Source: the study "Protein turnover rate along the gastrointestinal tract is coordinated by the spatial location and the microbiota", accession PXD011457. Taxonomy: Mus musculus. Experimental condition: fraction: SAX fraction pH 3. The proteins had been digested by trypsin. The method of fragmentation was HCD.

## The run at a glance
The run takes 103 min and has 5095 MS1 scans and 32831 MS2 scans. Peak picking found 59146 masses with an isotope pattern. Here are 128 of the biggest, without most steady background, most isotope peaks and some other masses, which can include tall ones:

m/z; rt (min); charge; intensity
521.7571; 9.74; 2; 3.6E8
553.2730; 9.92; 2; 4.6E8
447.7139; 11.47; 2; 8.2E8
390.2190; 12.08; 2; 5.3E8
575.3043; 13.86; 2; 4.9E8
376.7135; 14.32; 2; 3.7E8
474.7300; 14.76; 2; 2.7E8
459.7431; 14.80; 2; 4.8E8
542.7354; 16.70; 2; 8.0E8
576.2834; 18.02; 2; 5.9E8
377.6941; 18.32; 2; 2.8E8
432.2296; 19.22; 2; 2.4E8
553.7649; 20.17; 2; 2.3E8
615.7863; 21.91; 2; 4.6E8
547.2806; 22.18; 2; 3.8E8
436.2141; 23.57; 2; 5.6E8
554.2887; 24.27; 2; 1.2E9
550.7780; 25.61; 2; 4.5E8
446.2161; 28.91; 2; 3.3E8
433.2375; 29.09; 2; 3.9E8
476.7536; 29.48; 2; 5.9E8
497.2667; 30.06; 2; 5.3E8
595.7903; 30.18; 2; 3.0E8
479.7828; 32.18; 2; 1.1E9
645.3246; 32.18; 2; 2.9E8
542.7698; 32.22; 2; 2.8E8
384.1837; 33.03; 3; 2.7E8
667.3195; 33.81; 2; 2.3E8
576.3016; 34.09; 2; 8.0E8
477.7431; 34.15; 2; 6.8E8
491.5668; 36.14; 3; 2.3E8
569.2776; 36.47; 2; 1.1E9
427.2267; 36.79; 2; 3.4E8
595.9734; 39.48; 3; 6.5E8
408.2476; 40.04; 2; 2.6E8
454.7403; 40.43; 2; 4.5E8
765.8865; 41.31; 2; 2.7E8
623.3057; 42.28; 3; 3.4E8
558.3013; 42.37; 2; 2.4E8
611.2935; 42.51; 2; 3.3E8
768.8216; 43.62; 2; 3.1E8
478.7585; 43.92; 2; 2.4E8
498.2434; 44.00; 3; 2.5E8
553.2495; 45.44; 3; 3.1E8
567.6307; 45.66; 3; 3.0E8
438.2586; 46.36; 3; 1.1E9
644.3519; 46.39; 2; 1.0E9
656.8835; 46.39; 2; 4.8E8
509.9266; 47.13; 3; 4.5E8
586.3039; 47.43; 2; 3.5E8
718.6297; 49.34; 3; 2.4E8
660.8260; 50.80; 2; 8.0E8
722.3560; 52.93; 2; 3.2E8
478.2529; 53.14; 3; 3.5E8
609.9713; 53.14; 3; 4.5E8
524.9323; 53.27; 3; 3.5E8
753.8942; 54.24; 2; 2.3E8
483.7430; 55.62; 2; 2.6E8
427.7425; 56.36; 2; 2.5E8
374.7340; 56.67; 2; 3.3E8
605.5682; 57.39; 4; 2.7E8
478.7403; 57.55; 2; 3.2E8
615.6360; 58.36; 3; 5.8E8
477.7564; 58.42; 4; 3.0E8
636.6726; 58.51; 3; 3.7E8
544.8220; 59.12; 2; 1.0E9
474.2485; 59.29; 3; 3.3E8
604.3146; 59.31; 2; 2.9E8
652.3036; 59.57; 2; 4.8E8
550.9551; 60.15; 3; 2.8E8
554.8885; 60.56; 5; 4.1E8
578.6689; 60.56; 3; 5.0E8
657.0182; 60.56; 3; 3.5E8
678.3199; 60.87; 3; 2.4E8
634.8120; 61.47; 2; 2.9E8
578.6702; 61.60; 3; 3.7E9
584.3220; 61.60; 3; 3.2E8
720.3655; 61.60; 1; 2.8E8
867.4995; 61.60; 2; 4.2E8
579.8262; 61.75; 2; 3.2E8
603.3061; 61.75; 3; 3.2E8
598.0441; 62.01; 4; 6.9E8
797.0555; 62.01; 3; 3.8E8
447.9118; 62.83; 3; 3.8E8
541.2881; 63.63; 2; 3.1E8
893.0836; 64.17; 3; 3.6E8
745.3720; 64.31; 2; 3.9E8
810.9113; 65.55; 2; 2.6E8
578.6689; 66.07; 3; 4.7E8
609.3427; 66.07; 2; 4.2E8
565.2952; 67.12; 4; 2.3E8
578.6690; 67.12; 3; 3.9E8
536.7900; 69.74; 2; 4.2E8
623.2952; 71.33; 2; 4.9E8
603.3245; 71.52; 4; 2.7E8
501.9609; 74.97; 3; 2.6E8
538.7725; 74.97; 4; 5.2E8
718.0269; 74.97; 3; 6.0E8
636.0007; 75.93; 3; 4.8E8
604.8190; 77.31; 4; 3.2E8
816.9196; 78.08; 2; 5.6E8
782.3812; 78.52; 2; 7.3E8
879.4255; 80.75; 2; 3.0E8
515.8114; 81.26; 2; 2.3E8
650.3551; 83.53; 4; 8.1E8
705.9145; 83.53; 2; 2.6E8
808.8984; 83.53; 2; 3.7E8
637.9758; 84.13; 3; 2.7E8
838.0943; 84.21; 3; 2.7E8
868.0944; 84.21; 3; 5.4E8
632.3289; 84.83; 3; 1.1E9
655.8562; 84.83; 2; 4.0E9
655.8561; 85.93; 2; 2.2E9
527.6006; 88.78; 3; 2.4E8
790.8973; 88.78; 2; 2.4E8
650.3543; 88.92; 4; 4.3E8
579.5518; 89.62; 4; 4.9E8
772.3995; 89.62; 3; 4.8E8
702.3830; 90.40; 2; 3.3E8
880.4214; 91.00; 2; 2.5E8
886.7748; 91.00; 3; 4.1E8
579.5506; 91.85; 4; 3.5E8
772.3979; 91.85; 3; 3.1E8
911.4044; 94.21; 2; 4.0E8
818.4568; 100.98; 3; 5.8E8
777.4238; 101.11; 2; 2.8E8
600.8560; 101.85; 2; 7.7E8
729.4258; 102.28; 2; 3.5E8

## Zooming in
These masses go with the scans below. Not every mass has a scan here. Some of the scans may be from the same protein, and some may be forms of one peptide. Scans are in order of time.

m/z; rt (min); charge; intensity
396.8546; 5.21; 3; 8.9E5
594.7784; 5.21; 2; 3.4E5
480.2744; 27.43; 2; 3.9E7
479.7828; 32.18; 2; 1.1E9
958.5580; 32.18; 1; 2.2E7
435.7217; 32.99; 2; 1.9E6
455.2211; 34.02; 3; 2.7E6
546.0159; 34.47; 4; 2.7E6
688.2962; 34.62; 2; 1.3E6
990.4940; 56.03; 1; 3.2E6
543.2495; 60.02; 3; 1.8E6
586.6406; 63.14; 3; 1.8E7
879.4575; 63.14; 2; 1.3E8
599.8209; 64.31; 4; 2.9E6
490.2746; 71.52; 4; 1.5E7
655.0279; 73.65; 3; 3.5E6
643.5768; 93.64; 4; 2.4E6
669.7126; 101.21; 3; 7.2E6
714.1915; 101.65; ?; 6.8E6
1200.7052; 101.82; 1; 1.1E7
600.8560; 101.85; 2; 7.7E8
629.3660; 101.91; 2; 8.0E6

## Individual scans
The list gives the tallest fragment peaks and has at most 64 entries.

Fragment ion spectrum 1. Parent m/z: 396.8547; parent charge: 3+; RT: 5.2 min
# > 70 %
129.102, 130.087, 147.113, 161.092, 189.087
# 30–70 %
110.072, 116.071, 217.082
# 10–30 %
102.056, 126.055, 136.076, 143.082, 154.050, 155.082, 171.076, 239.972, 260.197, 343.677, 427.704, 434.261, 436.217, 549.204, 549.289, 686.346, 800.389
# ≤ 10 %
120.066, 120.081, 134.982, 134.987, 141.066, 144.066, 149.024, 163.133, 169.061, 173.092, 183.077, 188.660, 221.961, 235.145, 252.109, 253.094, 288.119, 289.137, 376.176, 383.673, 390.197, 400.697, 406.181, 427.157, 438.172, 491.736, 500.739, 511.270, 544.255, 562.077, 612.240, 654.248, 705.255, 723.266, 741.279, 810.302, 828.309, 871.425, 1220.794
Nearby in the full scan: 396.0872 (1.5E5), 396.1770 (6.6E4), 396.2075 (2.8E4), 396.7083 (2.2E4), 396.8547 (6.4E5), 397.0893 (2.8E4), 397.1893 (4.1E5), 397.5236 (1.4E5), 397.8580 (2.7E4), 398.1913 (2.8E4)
Top hit: TSEANHDSSLK (confidence 0.99)
Source protein: Carbonic anhydrase 1 (Ca1, P13634)
Identified fragments: 147.113 = y1+, 130.087 = y1-NH3+, 129.102 = y1-H2O+, 161.092 = a2+, 189.087 = b2+, 217.082 = internal-SE, 110.072 = imm. H, 343.677 = y6++, 549.289 = y5+, 171.076 = b2-H2O+, 434.261 = y4+, 102.056 = imm. E, 436.217 = y8++, 686.346 = y6+, 800.389 = y7+, 260.197 = y2+, 427.704 = y8-NH3++, 544.255 = y10++, 252.109 = internal-NH, 438.172 = internal-ANHD, 491.736 = y9-H2O++, 871.425 = y8+, 288.119 = internal-SEA, 427.157 = internal-HDSS, 500.739 = y9++, 253.094 = internal-HD, 400.697 = y7++

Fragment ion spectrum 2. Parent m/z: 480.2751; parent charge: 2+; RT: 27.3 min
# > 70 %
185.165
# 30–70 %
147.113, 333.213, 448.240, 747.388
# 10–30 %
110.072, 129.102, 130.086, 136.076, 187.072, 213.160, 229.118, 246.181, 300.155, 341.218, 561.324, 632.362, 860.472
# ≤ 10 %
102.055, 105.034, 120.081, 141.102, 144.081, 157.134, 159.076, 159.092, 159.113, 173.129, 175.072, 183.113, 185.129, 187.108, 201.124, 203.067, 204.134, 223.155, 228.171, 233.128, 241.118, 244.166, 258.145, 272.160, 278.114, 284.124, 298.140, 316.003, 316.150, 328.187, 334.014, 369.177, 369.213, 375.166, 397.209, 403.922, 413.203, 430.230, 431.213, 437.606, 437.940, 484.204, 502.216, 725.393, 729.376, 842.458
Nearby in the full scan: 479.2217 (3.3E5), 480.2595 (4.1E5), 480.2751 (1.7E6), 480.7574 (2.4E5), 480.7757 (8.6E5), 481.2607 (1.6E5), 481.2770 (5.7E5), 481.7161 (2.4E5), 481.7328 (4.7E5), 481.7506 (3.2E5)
Top hit: VLDALN[+0.9840]SVK (confidence 0.99)
Source protein: Carbonic anhydrase 1 (Ca1, P13634)
Identified fragments: 185.165 = a2+, 448.240 = y4+, 747.388 = y7+, 333.213 = y3+, 147.113 = y1+, 129.102 = y1-H2O+, 213.160 = b2+, 246.181 = y2+, 632.362 = y6+, 300.155 = internal-LDA, 130.086 = y1-NH3+, 561.324 = y5+, 187.072 = internal-DA, 860.472 = y8+, 229.118 = internal-LD, 328.187 = b3+, 431.213 = y4-NH3+, 201.124 = internal-LD-CO, 298.140 = internal-LN[+0.9840]S-H2O, 729.376 = y7-H2O+, 159.076 = internal-DA-CO, 316.150 = internal-LN[+0.9840]S, 159.113 = internal-SV-CO, 430.230 = y4-H2O+, 157.134 = internal-AL-CO, 203.067 = internal-N[+0.9840]S, 185.129 = internal-AL, 228.171 = y2-H2O+, 187.108 = internal-SV, 272.160 = y5-H2O++, 175.072 = internal-N[+0.9840]S-CO, 842.458 = y8-H2O+

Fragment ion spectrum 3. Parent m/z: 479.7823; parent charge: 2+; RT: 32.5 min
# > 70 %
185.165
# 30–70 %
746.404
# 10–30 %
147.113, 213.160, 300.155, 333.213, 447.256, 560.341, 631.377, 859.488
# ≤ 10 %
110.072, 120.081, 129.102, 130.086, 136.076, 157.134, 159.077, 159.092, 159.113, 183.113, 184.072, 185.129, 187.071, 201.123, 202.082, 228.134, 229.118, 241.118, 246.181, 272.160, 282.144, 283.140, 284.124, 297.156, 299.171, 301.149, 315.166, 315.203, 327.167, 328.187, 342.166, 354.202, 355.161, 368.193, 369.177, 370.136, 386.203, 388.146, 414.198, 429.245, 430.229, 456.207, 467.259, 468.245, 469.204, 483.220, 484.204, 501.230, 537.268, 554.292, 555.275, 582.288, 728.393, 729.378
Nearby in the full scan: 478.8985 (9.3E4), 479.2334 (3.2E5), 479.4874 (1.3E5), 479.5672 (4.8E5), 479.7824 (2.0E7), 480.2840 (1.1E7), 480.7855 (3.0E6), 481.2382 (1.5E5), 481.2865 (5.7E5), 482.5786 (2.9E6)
Relative to scan 2, the neutral mass is about 0.99 Da lighter. The peaks in common include that scan's b2+, b3+, y1+, y2+ and y3+. Moved by the same mass: scan 2's y4+ to 447.256, y5+ to 560.341, y6+ to 631.377, y7+ to 746.404, y8+ to 859.488.
Top hit: VLDALNSVK (confidence 0.99)
Source protein: Carbonic anhydrase 1 (Ca1, P13634)
Identified fragments: 185.165 = a2+, 746.404 = y7+, 631.377 = y6+, 213.160 = b2+, 859.488 = y8+, 447.256 = y4+, 300.155 = internal-LDA, 333.213 = y3+, 147.113 = y1+, 560.341 = y5+, 129.102 = y1-H2O+, 187.071 = internal-DA, 202.082 = internal-NS, 229.118 = internal-LD, 246.181 = y2+, 430.229 = y4-NH3+, 297.156 = internal-LNS-H2O, 228.134 = internal-LN, 130.086 = y1-NH3+, 328.187 = b3+, 414.198 = internal-DALN, 315.166 = internal-LNS, 729.378 = y7-NH3+, 728.393 = y7-H2O+, 283.140 = internal-NSV-H2O, 301.149 = internal-NSV, 159.077 = internal-DA-CO, 386.203 = internal-ALNS, 201.123 = internal-LD-CO, 157.134 = internal-AL-CO, 299.171 = internal-ALN, 184.072 = internal-NS-H2O, 185.129 = internal-AL, 272.160 = y5-NH3++, 429.245 = y4-H2O+, 315.203 = y3-H2O+

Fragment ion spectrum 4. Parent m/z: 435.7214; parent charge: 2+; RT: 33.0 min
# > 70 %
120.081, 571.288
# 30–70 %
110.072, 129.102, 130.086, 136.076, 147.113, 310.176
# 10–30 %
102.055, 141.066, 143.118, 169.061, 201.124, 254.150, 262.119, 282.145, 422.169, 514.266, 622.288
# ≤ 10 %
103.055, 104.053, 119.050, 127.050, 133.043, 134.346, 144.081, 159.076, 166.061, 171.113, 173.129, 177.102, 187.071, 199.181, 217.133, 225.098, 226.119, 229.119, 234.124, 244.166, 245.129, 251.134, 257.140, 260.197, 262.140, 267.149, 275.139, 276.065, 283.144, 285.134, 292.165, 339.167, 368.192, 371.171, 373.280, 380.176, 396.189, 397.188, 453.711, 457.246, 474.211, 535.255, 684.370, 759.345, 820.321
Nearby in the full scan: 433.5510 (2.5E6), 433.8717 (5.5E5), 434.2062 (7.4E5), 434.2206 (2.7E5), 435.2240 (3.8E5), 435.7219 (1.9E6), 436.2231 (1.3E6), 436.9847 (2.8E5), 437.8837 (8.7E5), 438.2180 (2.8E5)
Top hit: EGIGGFYK (confidence 0.99)
Source protein: Solute carrier family 25 member 32 (Slc25a32, Q8BMG8)
Identified fragments: 120.081 = imm. F, 571.288 = y5+, 136.076 = imm. Y, 147.113 = y1+, 129.102 = y1-H2O+, 310.176 = y2+, 130.086 = y1-NH3+, 262.119 = internal-GGF, 169.061 = b2-H2O+, 514.266 = y4+, 143.118 = internal-GI-CO, 102.055 = a1+, 282.145 = b3-H2O+, 457.246 = y3+, 396.189 = b5-H2O+, 339.167 = b4-H2O+, 292.165 = y2-H2O+, 187.071 = b2+, 171.113 = internal-GI, 159.076 = a2+, 684.370 = y6+

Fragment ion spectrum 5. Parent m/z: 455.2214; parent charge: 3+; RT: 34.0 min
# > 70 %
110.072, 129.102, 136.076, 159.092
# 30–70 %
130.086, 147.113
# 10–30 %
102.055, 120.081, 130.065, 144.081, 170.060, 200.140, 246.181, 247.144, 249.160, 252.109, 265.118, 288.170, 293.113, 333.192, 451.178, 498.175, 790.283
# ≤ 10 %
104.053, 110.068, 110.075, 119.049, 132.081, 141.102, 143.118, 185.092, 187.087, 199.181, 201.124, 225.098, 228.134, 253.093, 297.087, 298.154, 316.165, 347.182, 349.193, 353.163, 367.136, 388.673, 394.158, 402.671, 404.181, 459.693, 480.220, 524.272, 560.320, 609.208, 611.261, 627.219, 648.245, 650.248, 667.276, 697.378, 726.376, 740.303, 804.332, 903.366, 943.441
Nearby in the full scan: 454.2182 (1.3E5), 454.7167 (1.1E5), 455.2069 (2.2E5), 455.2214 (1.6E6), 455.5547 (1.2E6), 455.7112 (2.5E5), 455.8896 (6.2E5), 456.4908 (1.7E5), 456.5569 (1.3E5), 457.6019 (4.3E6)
Top hit: KYEMDHNIWK (confidence 0.99)
Source protein: Nuclear pore complex protein Nup107 (Nup107, Q8BH74)
Identified fragments: 129.102 = y1-H2O+, 136.076 = imm. Y, 110.072 = imm. H, 159.092 = imm. W, 130.086 = y1-NH3+, 147.113 = y1+, 265.118 = internal-YE-CO, 333.192 = y2+, 102.055 = imm. E, 498.175 = internal-MDHN, 451.178 = b7-NH3++, 293.113 = internal-YE, 252.109 = internal-HN, 200.140 = internal-NI-CO, 402.671 = b6++, 459.693 = b7++, 316.165 = y2-NH3+, 943.441 = y7+, 253.093 = internal-DH, 104.053 = imm. M, 650.248 = b5-NH3+, 667.276 = b5+, 560.320 = y4+, 394.158 = b6-NH3++, 804.332 = b6+, 480.220 = internal-DHNI, 349.193 = y5++, 697.378 = y5+, 225.098 = internal-DH-CO, 228.134 = internal-NI, 404.181 = b3-NH3+, 367.136 = internal-DHN

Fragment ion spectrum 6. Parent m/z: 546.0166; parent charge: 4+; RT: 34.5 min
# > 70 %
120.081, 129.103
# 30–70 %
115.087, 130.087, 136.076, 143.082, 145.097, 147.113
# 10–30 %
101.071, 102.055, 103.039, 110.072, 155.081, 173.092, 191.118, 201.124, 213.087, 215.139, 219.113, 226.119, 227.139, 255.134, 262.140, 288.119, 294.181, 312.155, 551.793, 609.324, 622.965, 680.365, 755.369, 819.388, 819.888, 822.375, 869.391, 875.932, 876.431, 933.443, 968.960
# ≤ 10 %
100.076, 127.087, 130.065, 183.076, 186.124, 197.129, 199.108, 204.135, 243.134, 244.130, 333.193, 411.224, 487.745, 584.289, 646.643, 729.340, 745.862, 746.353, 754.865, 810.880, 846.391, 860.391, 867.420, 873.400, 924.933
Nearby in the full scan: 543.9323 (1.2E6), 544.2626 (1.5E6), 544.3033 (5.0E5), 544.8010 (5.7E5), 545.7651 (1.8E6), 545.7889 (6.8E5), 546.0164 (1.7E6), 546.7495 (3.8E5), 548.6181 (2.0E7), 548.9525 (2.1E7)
Top hit: AATADLEQYDRTRHEEFK via the M+1 peak (confidence 0.99)
Source protein: Nucleobindin-2 (Nucb2, P81117)
Identified fragments: 129.103 = y1-H2O+, 120.081 = imm. F, 115.087 = a2+, 145.097 = internal-AT-CO, 130.087 = y1-NH3+, 147.113 = y1+, 143.082 = b2+, 136.076 = imm. Y, 933.443 = y14++, 173.092 = internal-AT, 294.181 = y2+, 876.431 = y13++ isotope, 288.119 = internal-TAD, 215.139 = internal-LE-CO, 875.932 = y13++, 110.072 = imm. H, 155.081 = internal-AT-H2O, 226.119 = b3-H2O+, 551.793 = y8++, 968.960 = y15++, 101.071 = imm. Q, 102.055 = imm. E, 819.888 = y12++ isotope, 819.388 = y12++, 755.369 = y11++ isotope, 243.134 = internal-LE, 810.880 = y12-NH3++, 754.865 = y11++, 584.289 = y13+++, 244.130 = b3+, 745.862 = y11-H2O++, 924.933 = y14-NH3++, 867.420 = y13-NH3++

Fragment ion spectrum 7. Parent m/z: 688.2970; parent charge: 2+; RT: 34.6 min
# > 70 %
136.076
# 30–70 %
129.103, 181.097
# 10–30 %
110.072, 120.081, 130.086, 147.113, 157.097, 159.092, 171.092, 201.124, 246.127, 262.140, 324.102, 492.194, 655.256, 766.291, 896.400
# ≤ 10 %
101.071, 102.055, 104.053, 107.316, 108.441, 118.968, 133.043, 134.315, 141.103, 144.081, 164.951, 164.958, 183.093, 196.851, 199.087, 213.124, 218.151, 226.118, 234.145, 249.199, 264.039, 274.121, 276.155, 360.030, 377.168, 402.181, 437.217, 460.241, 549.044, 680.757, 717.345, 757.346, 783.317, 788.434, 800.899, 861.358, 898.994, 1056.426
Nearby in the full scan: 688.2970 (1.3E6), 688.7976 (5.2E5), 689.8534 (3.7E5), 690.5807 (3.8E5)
Top hit: GVYC[+57.0215]LQYDDDK (confidence 0.99)
Source protein: F-box/WD repeat-containing protein 11 (Fbxw11, Q5SRY7)
Identified fragments: 136.076 = imm. Y, 129.103 = a2+, 896.400 = y7+, 147.113 = y1+, 655.256 = y5+, 262.140 = y2+, 766.291 = y6-NH3+, 246.127 = internal-C[+57.0215]L-CO, 324.102 = internal-YC[+57.0215], 492.194 = y4+, 157.097 = b2+, 130.086 = y1-NH3+, 1056.426 = y8+, 133.043 = imm. C(cam), 783.317 = y6+, 377.168 = y3+, 101.071 = imm. Q, 402.181 = internal-C[+57.0215]LQ, 274.121 = internal-C[+57.0215]L

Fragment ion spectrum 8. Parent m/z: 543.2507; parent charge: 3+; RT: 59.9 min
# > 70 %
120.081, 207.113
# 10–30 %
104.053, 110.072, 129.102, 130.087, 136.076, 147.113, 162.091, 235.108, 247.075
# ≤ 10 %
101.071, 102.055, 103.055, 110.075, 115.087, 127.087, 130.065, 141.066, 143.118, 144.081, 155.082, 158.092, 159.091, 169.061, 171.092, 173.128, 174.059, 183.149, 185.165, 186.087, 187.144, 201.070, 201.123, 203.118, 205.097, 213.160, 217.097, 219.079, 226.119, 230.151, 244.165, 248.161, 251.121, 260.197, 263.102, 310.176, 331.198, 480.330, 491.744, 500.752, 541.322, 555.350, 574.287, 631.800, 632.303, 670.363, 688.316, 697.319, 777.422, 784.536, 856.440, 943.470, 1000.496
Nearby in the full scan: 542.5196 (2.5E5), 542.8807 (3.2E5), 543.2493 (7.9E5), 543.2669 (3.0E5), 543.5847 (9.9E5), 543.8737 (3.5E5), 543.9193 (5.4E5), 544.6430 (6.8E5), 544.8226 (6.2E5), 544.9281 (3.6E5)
Top hit: SFMDFGSWERHTK (confidence 0.99)
Source protein: Tuftelin-interacting protein 11 (Tfip11, Q9ERA6)
Identified fragments: 207.113 = a2+, 120.081 = imm. F, 129.102 = y1-H2O+, 235.108 = b2+, 110.072 = imm. H, 147.113 = y1+, 104.053 = imm. M, 130.087 = y1-NH3+, 247.075 = internal-MD, 1000.496 = y8+, 574.287 = y9++, 248.161 = y2+, 159.091 = imm. W, 219.079 = internal-MD-CO, 541.322 = y4+, 263.102 = internal-DF, 102.055 = imm. E, 856.440 = y6+, 670.363 = y5+, 205.097 = internal-FG, 697.319 = y11++, 943.470 = y7+, 217.097 = b2-H2O+, 230.151 = y2-H2O+, 631.800 = y10++, 491.744 = y8-H2O++, 688.316 = y11-H2O++, 500.752 = y8++

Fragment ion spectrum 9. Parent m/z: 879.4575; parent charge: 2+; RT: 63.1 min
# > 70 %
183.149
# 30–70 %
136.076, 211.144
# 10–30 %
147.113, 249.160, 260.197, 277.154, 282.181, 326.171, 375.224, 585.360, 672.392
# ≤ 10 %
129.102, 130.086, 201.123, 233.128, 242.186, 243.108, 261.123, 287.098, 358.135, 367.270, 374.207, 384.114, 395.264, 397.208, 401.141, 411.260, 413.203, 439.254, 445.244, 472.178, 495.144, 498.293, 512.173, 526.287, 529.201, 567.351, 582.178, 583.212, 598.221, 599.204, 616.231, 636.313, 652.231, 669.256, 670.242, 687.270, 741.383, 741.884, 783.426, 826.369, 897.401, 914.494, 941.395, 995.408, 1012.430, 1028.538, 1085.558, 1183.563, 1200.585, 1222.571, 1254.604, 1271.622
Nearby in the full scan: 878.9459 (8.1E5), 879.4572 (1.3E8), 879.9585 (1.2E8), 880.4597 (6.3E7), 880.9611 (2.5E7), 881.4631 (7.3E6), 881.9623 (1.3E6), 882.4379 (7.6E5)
Top hit: LYPIAN[+0.9840]GNNQSPIDIK (confidence 0.99)
Source protein: Carbonic anhydrase 1 (Ca1, P13634)
Identified fragments: 183.149 = internal-PI-CO, 211.144 = internal-PI, 136.076 = imm. Y, 249.160 = a2+, 585.360 = y5+, 260.197 = y2+, 282.181 = internal-PIA, 326.171 = internal-PID, 147.113 = y1+, 277.154 = b2+, 672.392 = y6+, 375.224 = y3+, 397.208 = internal-PIAN[+0.9840], 1271.622 = y12+, 130.086 = y1-NH3+, 129.102 = y1-H2O+, 1200.585 = y11+, 413.203 = internal-SPID, 1085.558 = y10+, 374.207 = b3+, 439.254 = internal-PIDI, 914.494 = y8+, 261.123 = internal-YP, 242.186 = y2-H2O+, 783.426 = y7-NH3+, 1254.604 = y12-NH3+, 636.313 = y12++, 358.135 = internal-AN[+0.9840]GN, 567.351 = y5-H2O+, 445.244 = internal-YPIA, 233.128 = internal-YP-CO, 741.383 = y14++, 1183.563 = y11-NH3+, 287.098 = internal-N[+0.9840]GN, 401.141 = internal-N[+0.9840]GNN, 243.108 = internal-NQ, 1028.538 = y9+

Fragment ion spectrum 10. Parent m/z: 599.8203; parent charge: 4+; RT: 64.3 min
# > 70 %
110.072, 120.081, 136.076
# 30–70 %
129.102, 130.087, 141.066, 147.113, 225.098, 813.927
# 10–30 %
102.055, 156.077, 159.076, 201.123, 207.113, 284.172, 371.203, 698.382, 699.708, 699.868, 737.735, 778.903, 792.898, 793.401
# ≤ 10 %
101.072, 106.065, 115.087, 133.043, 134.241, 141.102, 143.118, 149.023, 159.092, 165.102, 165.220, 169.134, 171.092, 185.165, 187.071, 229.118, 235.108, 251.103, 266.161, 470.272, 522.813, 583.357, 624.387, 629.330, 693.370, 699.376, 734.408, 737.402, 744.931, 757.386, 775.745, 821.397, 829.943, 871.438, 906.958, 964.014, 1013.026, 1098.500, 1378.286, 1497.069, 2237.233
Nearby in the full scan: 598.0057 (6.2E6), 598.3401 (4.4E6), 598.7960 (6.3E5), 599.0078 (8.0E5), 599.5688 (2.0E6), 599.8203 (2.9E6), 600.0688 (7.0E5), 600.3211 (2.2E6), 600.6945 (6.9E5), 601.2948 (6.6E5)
Top hit: ADIEEIRSGRLSQELDLVSHK via the M+1 peak (confidence 0.90)
Source protein: Nucleobindin-2 (Nucb2, P81117)
Identified fragments: 110.072 = imm. H, 129.102 = y1-H2O+, 147.113 = y1+, 130.087 = y1-NH3+, 159.076 = a2+, 793.401 = b14++ isotope, 284.172 = y2+, 698.382 = y6+, 102.055 = imm. E, 371.203 = y3+, 699.708 = y18+++ isotope, 792.898 = b14++, 266.161 = y2-H2O+, 187.071 = b2+, 470.272 = y4+, 906.958 = b16++, 1013.026 = b18++, 583.357 = y5+, 699.376 = y18+++, 101.072 = imm. Q

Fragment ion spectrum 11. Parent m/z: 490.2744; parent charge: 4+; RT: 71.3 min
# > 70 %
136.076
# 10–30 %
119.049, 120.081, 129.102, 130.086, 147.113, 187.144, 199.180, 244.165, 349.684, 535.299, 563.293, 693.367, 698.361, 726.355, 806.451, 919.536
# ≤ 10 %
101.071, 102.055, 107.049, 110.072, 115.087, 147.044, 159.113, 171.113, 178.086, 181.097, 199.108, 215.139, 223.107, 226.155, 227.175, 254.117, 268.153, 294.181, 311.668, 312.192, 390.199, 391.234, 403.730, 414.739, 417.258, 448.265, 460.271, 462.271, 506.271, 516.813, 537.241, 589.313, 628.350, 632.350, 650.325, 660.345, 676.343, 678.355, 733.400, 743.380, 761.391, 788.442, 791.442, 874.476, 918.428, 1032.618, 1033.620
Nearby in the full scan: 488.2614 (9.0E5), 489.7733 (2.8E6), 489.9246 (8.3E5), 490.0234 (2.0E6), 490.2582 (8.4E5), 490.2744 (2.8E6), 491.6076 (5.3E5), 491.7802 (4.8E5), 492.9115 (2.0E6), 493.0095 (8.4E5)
Top hit: ELFRFLLQGFIYHFK (confidence 0.90)
Source protein: Uncharacterized protein (Q3TS09)
Identified fragments: 136.076 = imm. Y, 806.451 = b6+, 147.113 = y1+, 129.102 = y1-H2O+, 919.536 = b7+, 693.367 = b5+, 120.081 = imm. F, 130.086 = y1-NH3+, 199.180 = internal-LL-CO, 460.271 = b7++, 102.055 = a1+, 215.139 = a2+, 403.730 = b6++, 110.072 = imm. H, 227.175 = internal-LL, 417.258 = internal-LFR, 101.071 = imm. Q, 788.442 = b6-H2O+, 294.181 = y2+, 676.343 = b5-NH3+, 390.199 = b3+
Probable second peptide in the scan: YSVRGYPTLLLFRGGEK (4+), giving 506.271 = b4+, 563.293 = b5+, 726.355 = b6+, 1032.618 = y9+

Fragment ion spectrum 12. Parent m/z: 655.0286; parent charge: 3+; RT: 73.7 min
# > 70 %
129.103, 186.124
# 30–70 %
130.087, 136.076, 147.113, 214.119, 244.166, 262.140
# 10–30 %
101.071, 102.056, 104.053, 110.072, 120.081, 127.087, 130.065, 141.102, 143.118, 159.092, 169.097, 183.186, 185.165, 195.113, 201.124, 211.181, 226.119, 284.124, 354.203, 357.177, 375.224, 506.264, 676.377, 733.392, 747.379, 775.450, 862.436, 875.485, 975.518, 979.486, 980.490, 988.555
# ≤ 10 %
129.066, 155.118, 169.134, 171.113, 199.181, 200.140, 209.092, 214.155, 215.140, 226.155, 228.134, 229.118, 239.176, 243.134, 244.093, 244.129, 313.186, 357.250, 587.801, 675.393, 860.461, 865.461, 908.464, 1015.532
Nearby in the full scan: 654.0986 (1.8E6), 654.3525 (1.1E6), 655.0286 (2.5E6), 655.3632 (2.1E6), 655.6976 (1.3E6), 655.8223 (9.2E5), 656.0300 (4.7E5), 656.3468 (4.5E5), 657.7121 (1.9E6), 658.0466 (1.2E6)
Top hit: NVVYRDLKLENLMLDK (confidence 0.99)
Source protein: RAC-alpha serine/threonine-protein kinase (Akt1, P31750)
Identified fragments: 186.124 = a2+, 129.103 = y1-H2O+, 147.113 = y1+, 136.076 = imm. Y, 130.087 = y1-NH3+, 214.119 = b2+, 262.140 = y2+, 375.224 = y3+, 747.379 = b6+, 975.518 = y8+, 875.485 = y14++, 104.053 = imm. M, 201.124 = internal-DL-CO, 506.264 = y4+, 988.555 = b8+, 357.177 = internal-LEN, 733.392 = y6+, 862.436 = y7+, 102.056 = imm. E, 228.134 = internal-NL, 200.140 = internal-NL-CO, 313.186 = b3+, 244.129 = y2-H2O+, 243.134 = internal-LE, 215.140 = internal-LE-CO, 860.461 = b7+, 244.093 = internal-EN, 229.118 = internal-DL

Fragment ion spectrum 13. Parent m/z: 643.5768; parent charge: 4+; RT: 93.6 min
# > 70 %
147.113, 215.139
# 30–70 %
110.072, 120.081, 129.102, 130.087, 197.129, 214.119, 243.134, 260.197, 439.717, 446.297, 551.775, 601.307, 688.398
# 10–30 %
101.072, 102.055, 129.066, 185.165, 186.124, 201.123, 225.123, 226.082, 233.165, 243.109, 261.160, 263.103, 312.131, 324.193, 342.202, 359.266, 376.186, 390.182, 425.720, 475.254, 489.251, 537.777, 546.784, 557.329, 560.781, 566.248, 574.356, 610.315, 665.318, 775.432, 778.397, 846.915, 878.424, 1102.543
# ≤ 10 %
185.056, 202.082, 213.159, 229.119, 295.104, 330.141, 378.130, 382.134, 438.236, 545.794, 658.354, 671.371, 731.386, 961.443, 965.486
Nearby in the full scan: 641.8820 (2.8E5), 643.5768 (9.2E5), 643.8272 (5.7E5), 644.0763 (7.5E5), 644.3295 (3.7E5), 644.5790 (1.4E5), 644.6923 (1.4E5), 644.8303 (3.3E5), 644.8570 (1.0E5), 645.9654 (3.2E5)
Top hit: EIVNVGHSFHVIFDDSSNQSVLK (confidence 0.99)
Source protein: Carbonic anhydrase 1 (Ca1, P13634)
Identified fragments: 215.139 = a2+, 147.113 = y1+, 110.072 = imm. H, 260.197 = y2+, 130.087 = y1-NH3+, 214.119 = internal-VN, 120.081 = imm. F, 551.775 = b10-H2O++, 129.102 = y1-H2O+, 446.297 = y4+, 688.398 = y6+, 601.307 = b11-H2O++, 243.134 = b2+, 186.124 = internal-VN-CO, 324.193 = b3-H2O+, 775.432 = y7+, 560.781 = b10++, 185.165 = internal-IV-CO, 574.356 = y5+, 359.266 = y3+, 243.109 = internal-NQ, 557.329 = y5-NH3+, 225.123 = b2-H2O+, 1102.543 = b10-H2O+, 489.251 = y9++, 101.072 = imm. Q, 610.315 = b11++, 263.103 = internal-FD, 102.055 = a1+, 312.131 = internal-SNQ-H2O, 233.165 = internal-IF-CO, 261.160 = internal-IF, 376.186 = internal-IFD, 342.202 = b3+, 475.254 = internal-VIFD, 438.236 = b4-H2O+, 671.371 = y6-NH3+, 731.386 = b7-H2O+, 202.082 = internal-SN, 330.141 = internal-SNQ, 965.486 = b9-H2O+, 213.159 = internal-IV, 378.130 = internal-FDD

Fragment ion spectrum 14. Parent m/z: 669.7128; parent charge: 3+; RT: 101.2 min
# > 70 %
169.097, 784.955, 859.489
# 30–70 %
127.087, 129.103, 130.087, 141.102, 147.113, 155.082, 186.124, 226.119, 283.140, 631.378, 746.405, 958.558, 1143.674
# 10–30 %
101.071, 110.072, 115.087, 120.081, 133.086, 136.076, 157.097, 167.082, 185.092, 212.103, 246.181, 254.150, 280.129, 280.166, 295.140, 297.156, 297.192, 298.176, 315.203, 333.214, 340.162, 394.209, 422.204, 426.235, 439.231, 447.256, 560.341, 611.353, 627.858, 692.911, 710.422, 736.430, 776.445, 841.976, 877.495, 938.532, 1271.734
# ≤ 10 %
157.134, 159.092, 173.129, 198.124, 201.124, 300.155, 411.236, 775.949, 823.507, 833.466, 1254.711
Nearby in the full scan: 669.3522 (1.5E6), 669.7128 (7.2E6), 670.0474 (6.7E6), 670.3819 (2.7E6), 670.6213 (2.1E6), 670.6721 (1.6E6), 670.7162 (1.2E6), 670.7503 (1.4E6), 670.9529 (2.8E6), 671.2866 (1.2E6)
Relative to scan 3, this peptide measures about 1048.57 Da heavier. The peaks in common include scan 3's y1+, y2+, y3+, y4+, y5+, y6+, y7+ and y8+.
Top hit: VGPANPSLQK[+57.0215]VLDALNSVK (confidence 0.90)
Source protein: Carbonic anhydrase 1 (Ca1, P13634)
Identified fragments: 784.955 = y14++, 169.097 = internal-PA, 859.489 = y8+, 141.102 = internal-PA-CO, 958.558 = y9+, 283.140 = internal-PAN, 129.103 = a2+, 746.405 = y7+, 631.378 = y6+, 155.082 = internal-GP, 147.113 = y1+, 1143.674 = y10+, 226.119 = internal-GPA, 130.087 = y1-NH3+, 127.087 = internal-GP-CO, 340.162 = internal-GPAN, 447.256 = y4+, 333.214 = y3+, 157.097 = b2+, 426.235 = internal-PSLQ, 422.204 = b5-NH3+, 710.422 = internal-PSLQK[+57.0215]V, 185.092 = internal-PS, 254.150 = b3+, 841.976 = y15++, 611.353 = internal-PSLQK[+57.0215], 246.181 = y2+, 560.341 = y5+, 280.166 = internal-PSL-H2O, 776.445 = y14-NH3++, 1271.734 = y11+, 877.495 = y16++, 212.103 = internal-NP, 167.082 = internal-PS-H2O, 298.176 = internal-PSL, 315.203 = y3-H2O+, 692.911 = y12++, 736.430 = y13++, 101.071 = imm. Q, 627.858 = y11-NH3++, 439.231 = b5+, 1254.711 = y11-NH3+, 300.155 = internal-LDA, 173.129 = internal-SL-CO, 411.236 = a5+, 201.124 = internal-SL, 833.466 = y15-NH3++, 775.949 = y14-H2O++

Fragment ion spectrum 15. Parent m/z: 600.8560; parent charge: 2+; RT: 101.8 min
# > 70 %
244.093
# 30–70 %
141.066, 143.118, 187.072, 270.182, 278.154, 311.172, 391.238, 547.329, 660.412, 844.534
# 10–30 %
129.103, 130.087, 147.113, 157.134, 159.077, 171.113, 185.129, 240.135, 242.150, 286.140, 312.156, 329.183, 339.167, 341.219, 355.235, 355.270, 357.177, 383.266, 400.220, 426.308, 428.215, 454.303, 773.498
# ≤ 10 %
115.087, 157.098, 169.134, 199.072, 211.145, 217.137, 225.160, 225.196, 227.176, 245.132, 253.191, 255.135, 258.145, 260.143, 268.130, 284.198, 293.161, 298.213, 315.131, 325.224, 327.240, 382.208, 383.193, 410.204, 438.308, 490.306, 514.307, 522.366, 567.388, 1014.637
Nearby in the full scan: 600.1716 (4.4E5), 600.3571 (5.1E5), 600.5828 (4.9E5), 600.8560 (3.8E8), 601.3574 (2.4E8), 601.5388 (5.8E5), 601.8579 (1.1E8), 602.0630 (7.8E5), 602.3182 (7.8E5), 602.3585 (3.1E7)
Top hit: ADGLAILGVLMK (confidence 0.99)
Source protein: Carbonic anhydrase 1 (Ca1, P13634)
Identified fragments: 244.093 = b3+, 270.182 = internal-LGV, 187.072 = b2+, 844.534 = y8+, 660.412 = y6+, 278.154 = y2+, 547.329 = y5+, 391.238 = y3+, 143.118 = internal-GL-CO, 329.183 = a4+, 773.498 = y7+, 147.113 = y1+, 242.150 = internal-GLA, 355.235 = internal-GLAI, 159.077 = a2+, 286.140 = internal-DGL, 357.177 = b4+, 171.113 = internal-GL, 383.266 = internal-ILGV, 129.103 = y1-H2O+, 185.129 = internal-LA, 400.220 = a5+, 157.134 = internal-LA-CO, 130.087 = y1-NH3+, 428.215 = b5+, 339.167 = b4-H2O+, 284.198 = internal-ILG, 217.137 = internal-LM-CO, 298.213 = internal-LAI, 260.143 = y2-H2O+, 490.306 = y4+, 410.204 = b5-H2O+, 227.176 = internal-IL, 1014.637 = y10+, 157.098 = internal-GV, 245.132 = internal-LM

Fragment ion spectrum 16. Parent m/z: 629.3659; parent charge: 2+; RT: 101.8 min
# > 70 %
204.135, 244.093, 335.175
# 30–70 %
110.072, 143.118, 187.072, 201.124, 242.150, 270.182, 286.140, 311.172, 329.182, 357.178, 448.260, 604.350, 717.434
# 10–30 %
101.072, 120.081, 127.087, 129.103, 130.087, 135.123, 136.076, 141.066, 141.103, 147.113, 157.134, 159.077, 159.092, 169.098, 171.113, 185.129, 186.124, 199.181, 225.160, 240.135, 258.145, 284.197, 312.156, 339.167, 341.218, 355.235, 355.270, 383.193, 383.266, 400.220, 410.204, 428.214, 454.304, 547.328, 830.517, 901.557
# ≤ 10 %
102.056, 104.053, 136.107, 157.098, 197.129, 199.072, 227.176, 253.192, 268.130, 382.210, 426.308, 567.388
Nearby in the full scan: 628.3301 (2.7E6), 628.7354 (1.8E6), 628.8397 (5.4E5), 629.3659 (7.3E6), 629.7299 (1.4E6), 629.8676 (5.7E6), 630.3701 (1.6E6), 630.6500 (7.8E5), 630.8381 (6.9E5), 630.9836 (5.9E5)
Relative to scan 15, this peptide measures about 57.02 Da heavier. Recurring here: scan 15's b2+, b3+, b4+, b5+ and y1+. Moved by the same mass: scan 15's y2+ to 335.175, y3+ to 448.260, y4+ to 547.328, y5+ to 604.350, y6+ to 717.434.
Top hit: ADGLAILGVLM[+57.0215]K (confidence 0.65) / ADGLAILGVLMK[+57.0215] (confidence 0.05)
Source protein: Carbonic anhydrase 1 (Ca1, P13634), if the peptide is right
Identified fragments (best match): 335.175 = y2+, 244.093 = b3+, 448.260 = y3+, 604.350 = y5+, 717.434 = y6+, 270.182 = internal-LGV, 187.072 = b2+, 357.178 = b4+, 329.182 = a4+, 242.150 = internal-GLA, 143.118 = internal-GL-CO, 286.140 = internal-DGL, 129.103 = y1-H2O+, 130.087 = y1-NH3+, 901.557 = y8+, 830.517 = y7+, 171.113 = internal-GL, 355.235 = internal-GLAI, 547.328 = y4+, 400.220 = a5+, 157.134 = internal-LA-CO, 383.266 = internal-ILGV, 185.129 = internal-LA, 428.214 = b5+, 284.197 = internal-ILG, 159.077 = a2+, 199.181 = internal-IL-CO, 147.113 = y1+, 339.167 = b4-H2O+, 410.204 = b5-H2O+, 157.098 = internal-GV, 227.176 = internal-IL, 104.053 = imm. M

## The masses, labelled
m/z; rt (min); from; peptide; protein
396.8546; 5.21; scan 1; TSEANHDSSLK; Ca1
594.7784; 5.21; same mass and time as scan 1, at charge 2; TSEANHDSSLK; Ca1
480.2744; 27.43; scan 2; VLDALN[+0.9840]SVK; Ca1
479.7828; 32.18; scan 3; VLDALNSVK; Ca1
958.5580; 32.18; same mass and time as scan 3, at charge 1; VLDALNSVK; Ca1
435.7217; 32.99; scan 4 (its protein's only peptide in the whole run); EGIGGFYK; Slc25a32 (rests on one peptide)
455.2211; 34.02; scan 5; KYEMDHNIWK; Nup107
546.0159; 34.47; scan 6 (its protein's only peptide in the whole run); AATADLEQYDRTRHEEFK via the M+1 peak; Nucb2 (rests on one peptide)
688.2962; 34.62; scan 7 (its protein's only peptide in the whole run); GVYC[+57.0215]LQYDDDK; Fbxw11 (rests on one peptide)
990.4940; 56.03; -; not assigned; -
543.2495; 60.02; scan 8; SFMDFGSWERHTK; Tfip11
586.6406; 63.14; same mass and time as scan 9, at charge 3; LYPIAN[+0.9840]GNNQSPIDIK; Ca1
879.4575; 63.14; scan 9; LYPIAN[+0.9840]GNNQSPIDIK; Ca1
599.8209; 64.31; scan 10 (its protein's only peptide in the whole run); ADIEEIRSGRLSQELDLVSHK via the M+1 peak; Nucb2 (rests on one peptide)
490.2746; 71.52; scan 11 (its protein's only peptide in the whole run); ELFRFLLQGFIYHFK; Uncharacterized protein (Q3TS09) (rests on one peptide)
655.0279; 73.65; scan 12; NVVYRDLKLENLMLDK; Akt1
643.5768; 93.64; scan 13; EIVNVGHSFHVIFDDSSNQSVLK; Ca1
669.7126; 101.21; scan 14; VGPANPSLQK[+57.0215]VLDALNSVK; Ca1
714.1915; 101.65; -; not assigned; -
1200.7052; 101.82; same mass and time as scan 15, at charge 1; ADGLAILGVLMK; Ca1
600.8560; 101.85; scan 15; ADGLAILGVLMK; Ca1
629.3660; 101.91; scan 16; ADGLAILGVLM[+57.0215]K (uncertain); Ca1, if the peptide is right

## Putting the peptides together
- Scans 1, 2, 3, 9, 13, 14 and 15: 6 peptides of Carbonic anhydrase 1 (Ca1, P13634). These scans cover residues 20-46, 59-81 and 139-169 of its 261 residues. Scan 16 may belong here too.
- Scans 6 and 10: 2 peptides of Nucleobindin-2 (Nucb2, P81117). These scans cover residues 78-98 and 161-178 of its 420 residues.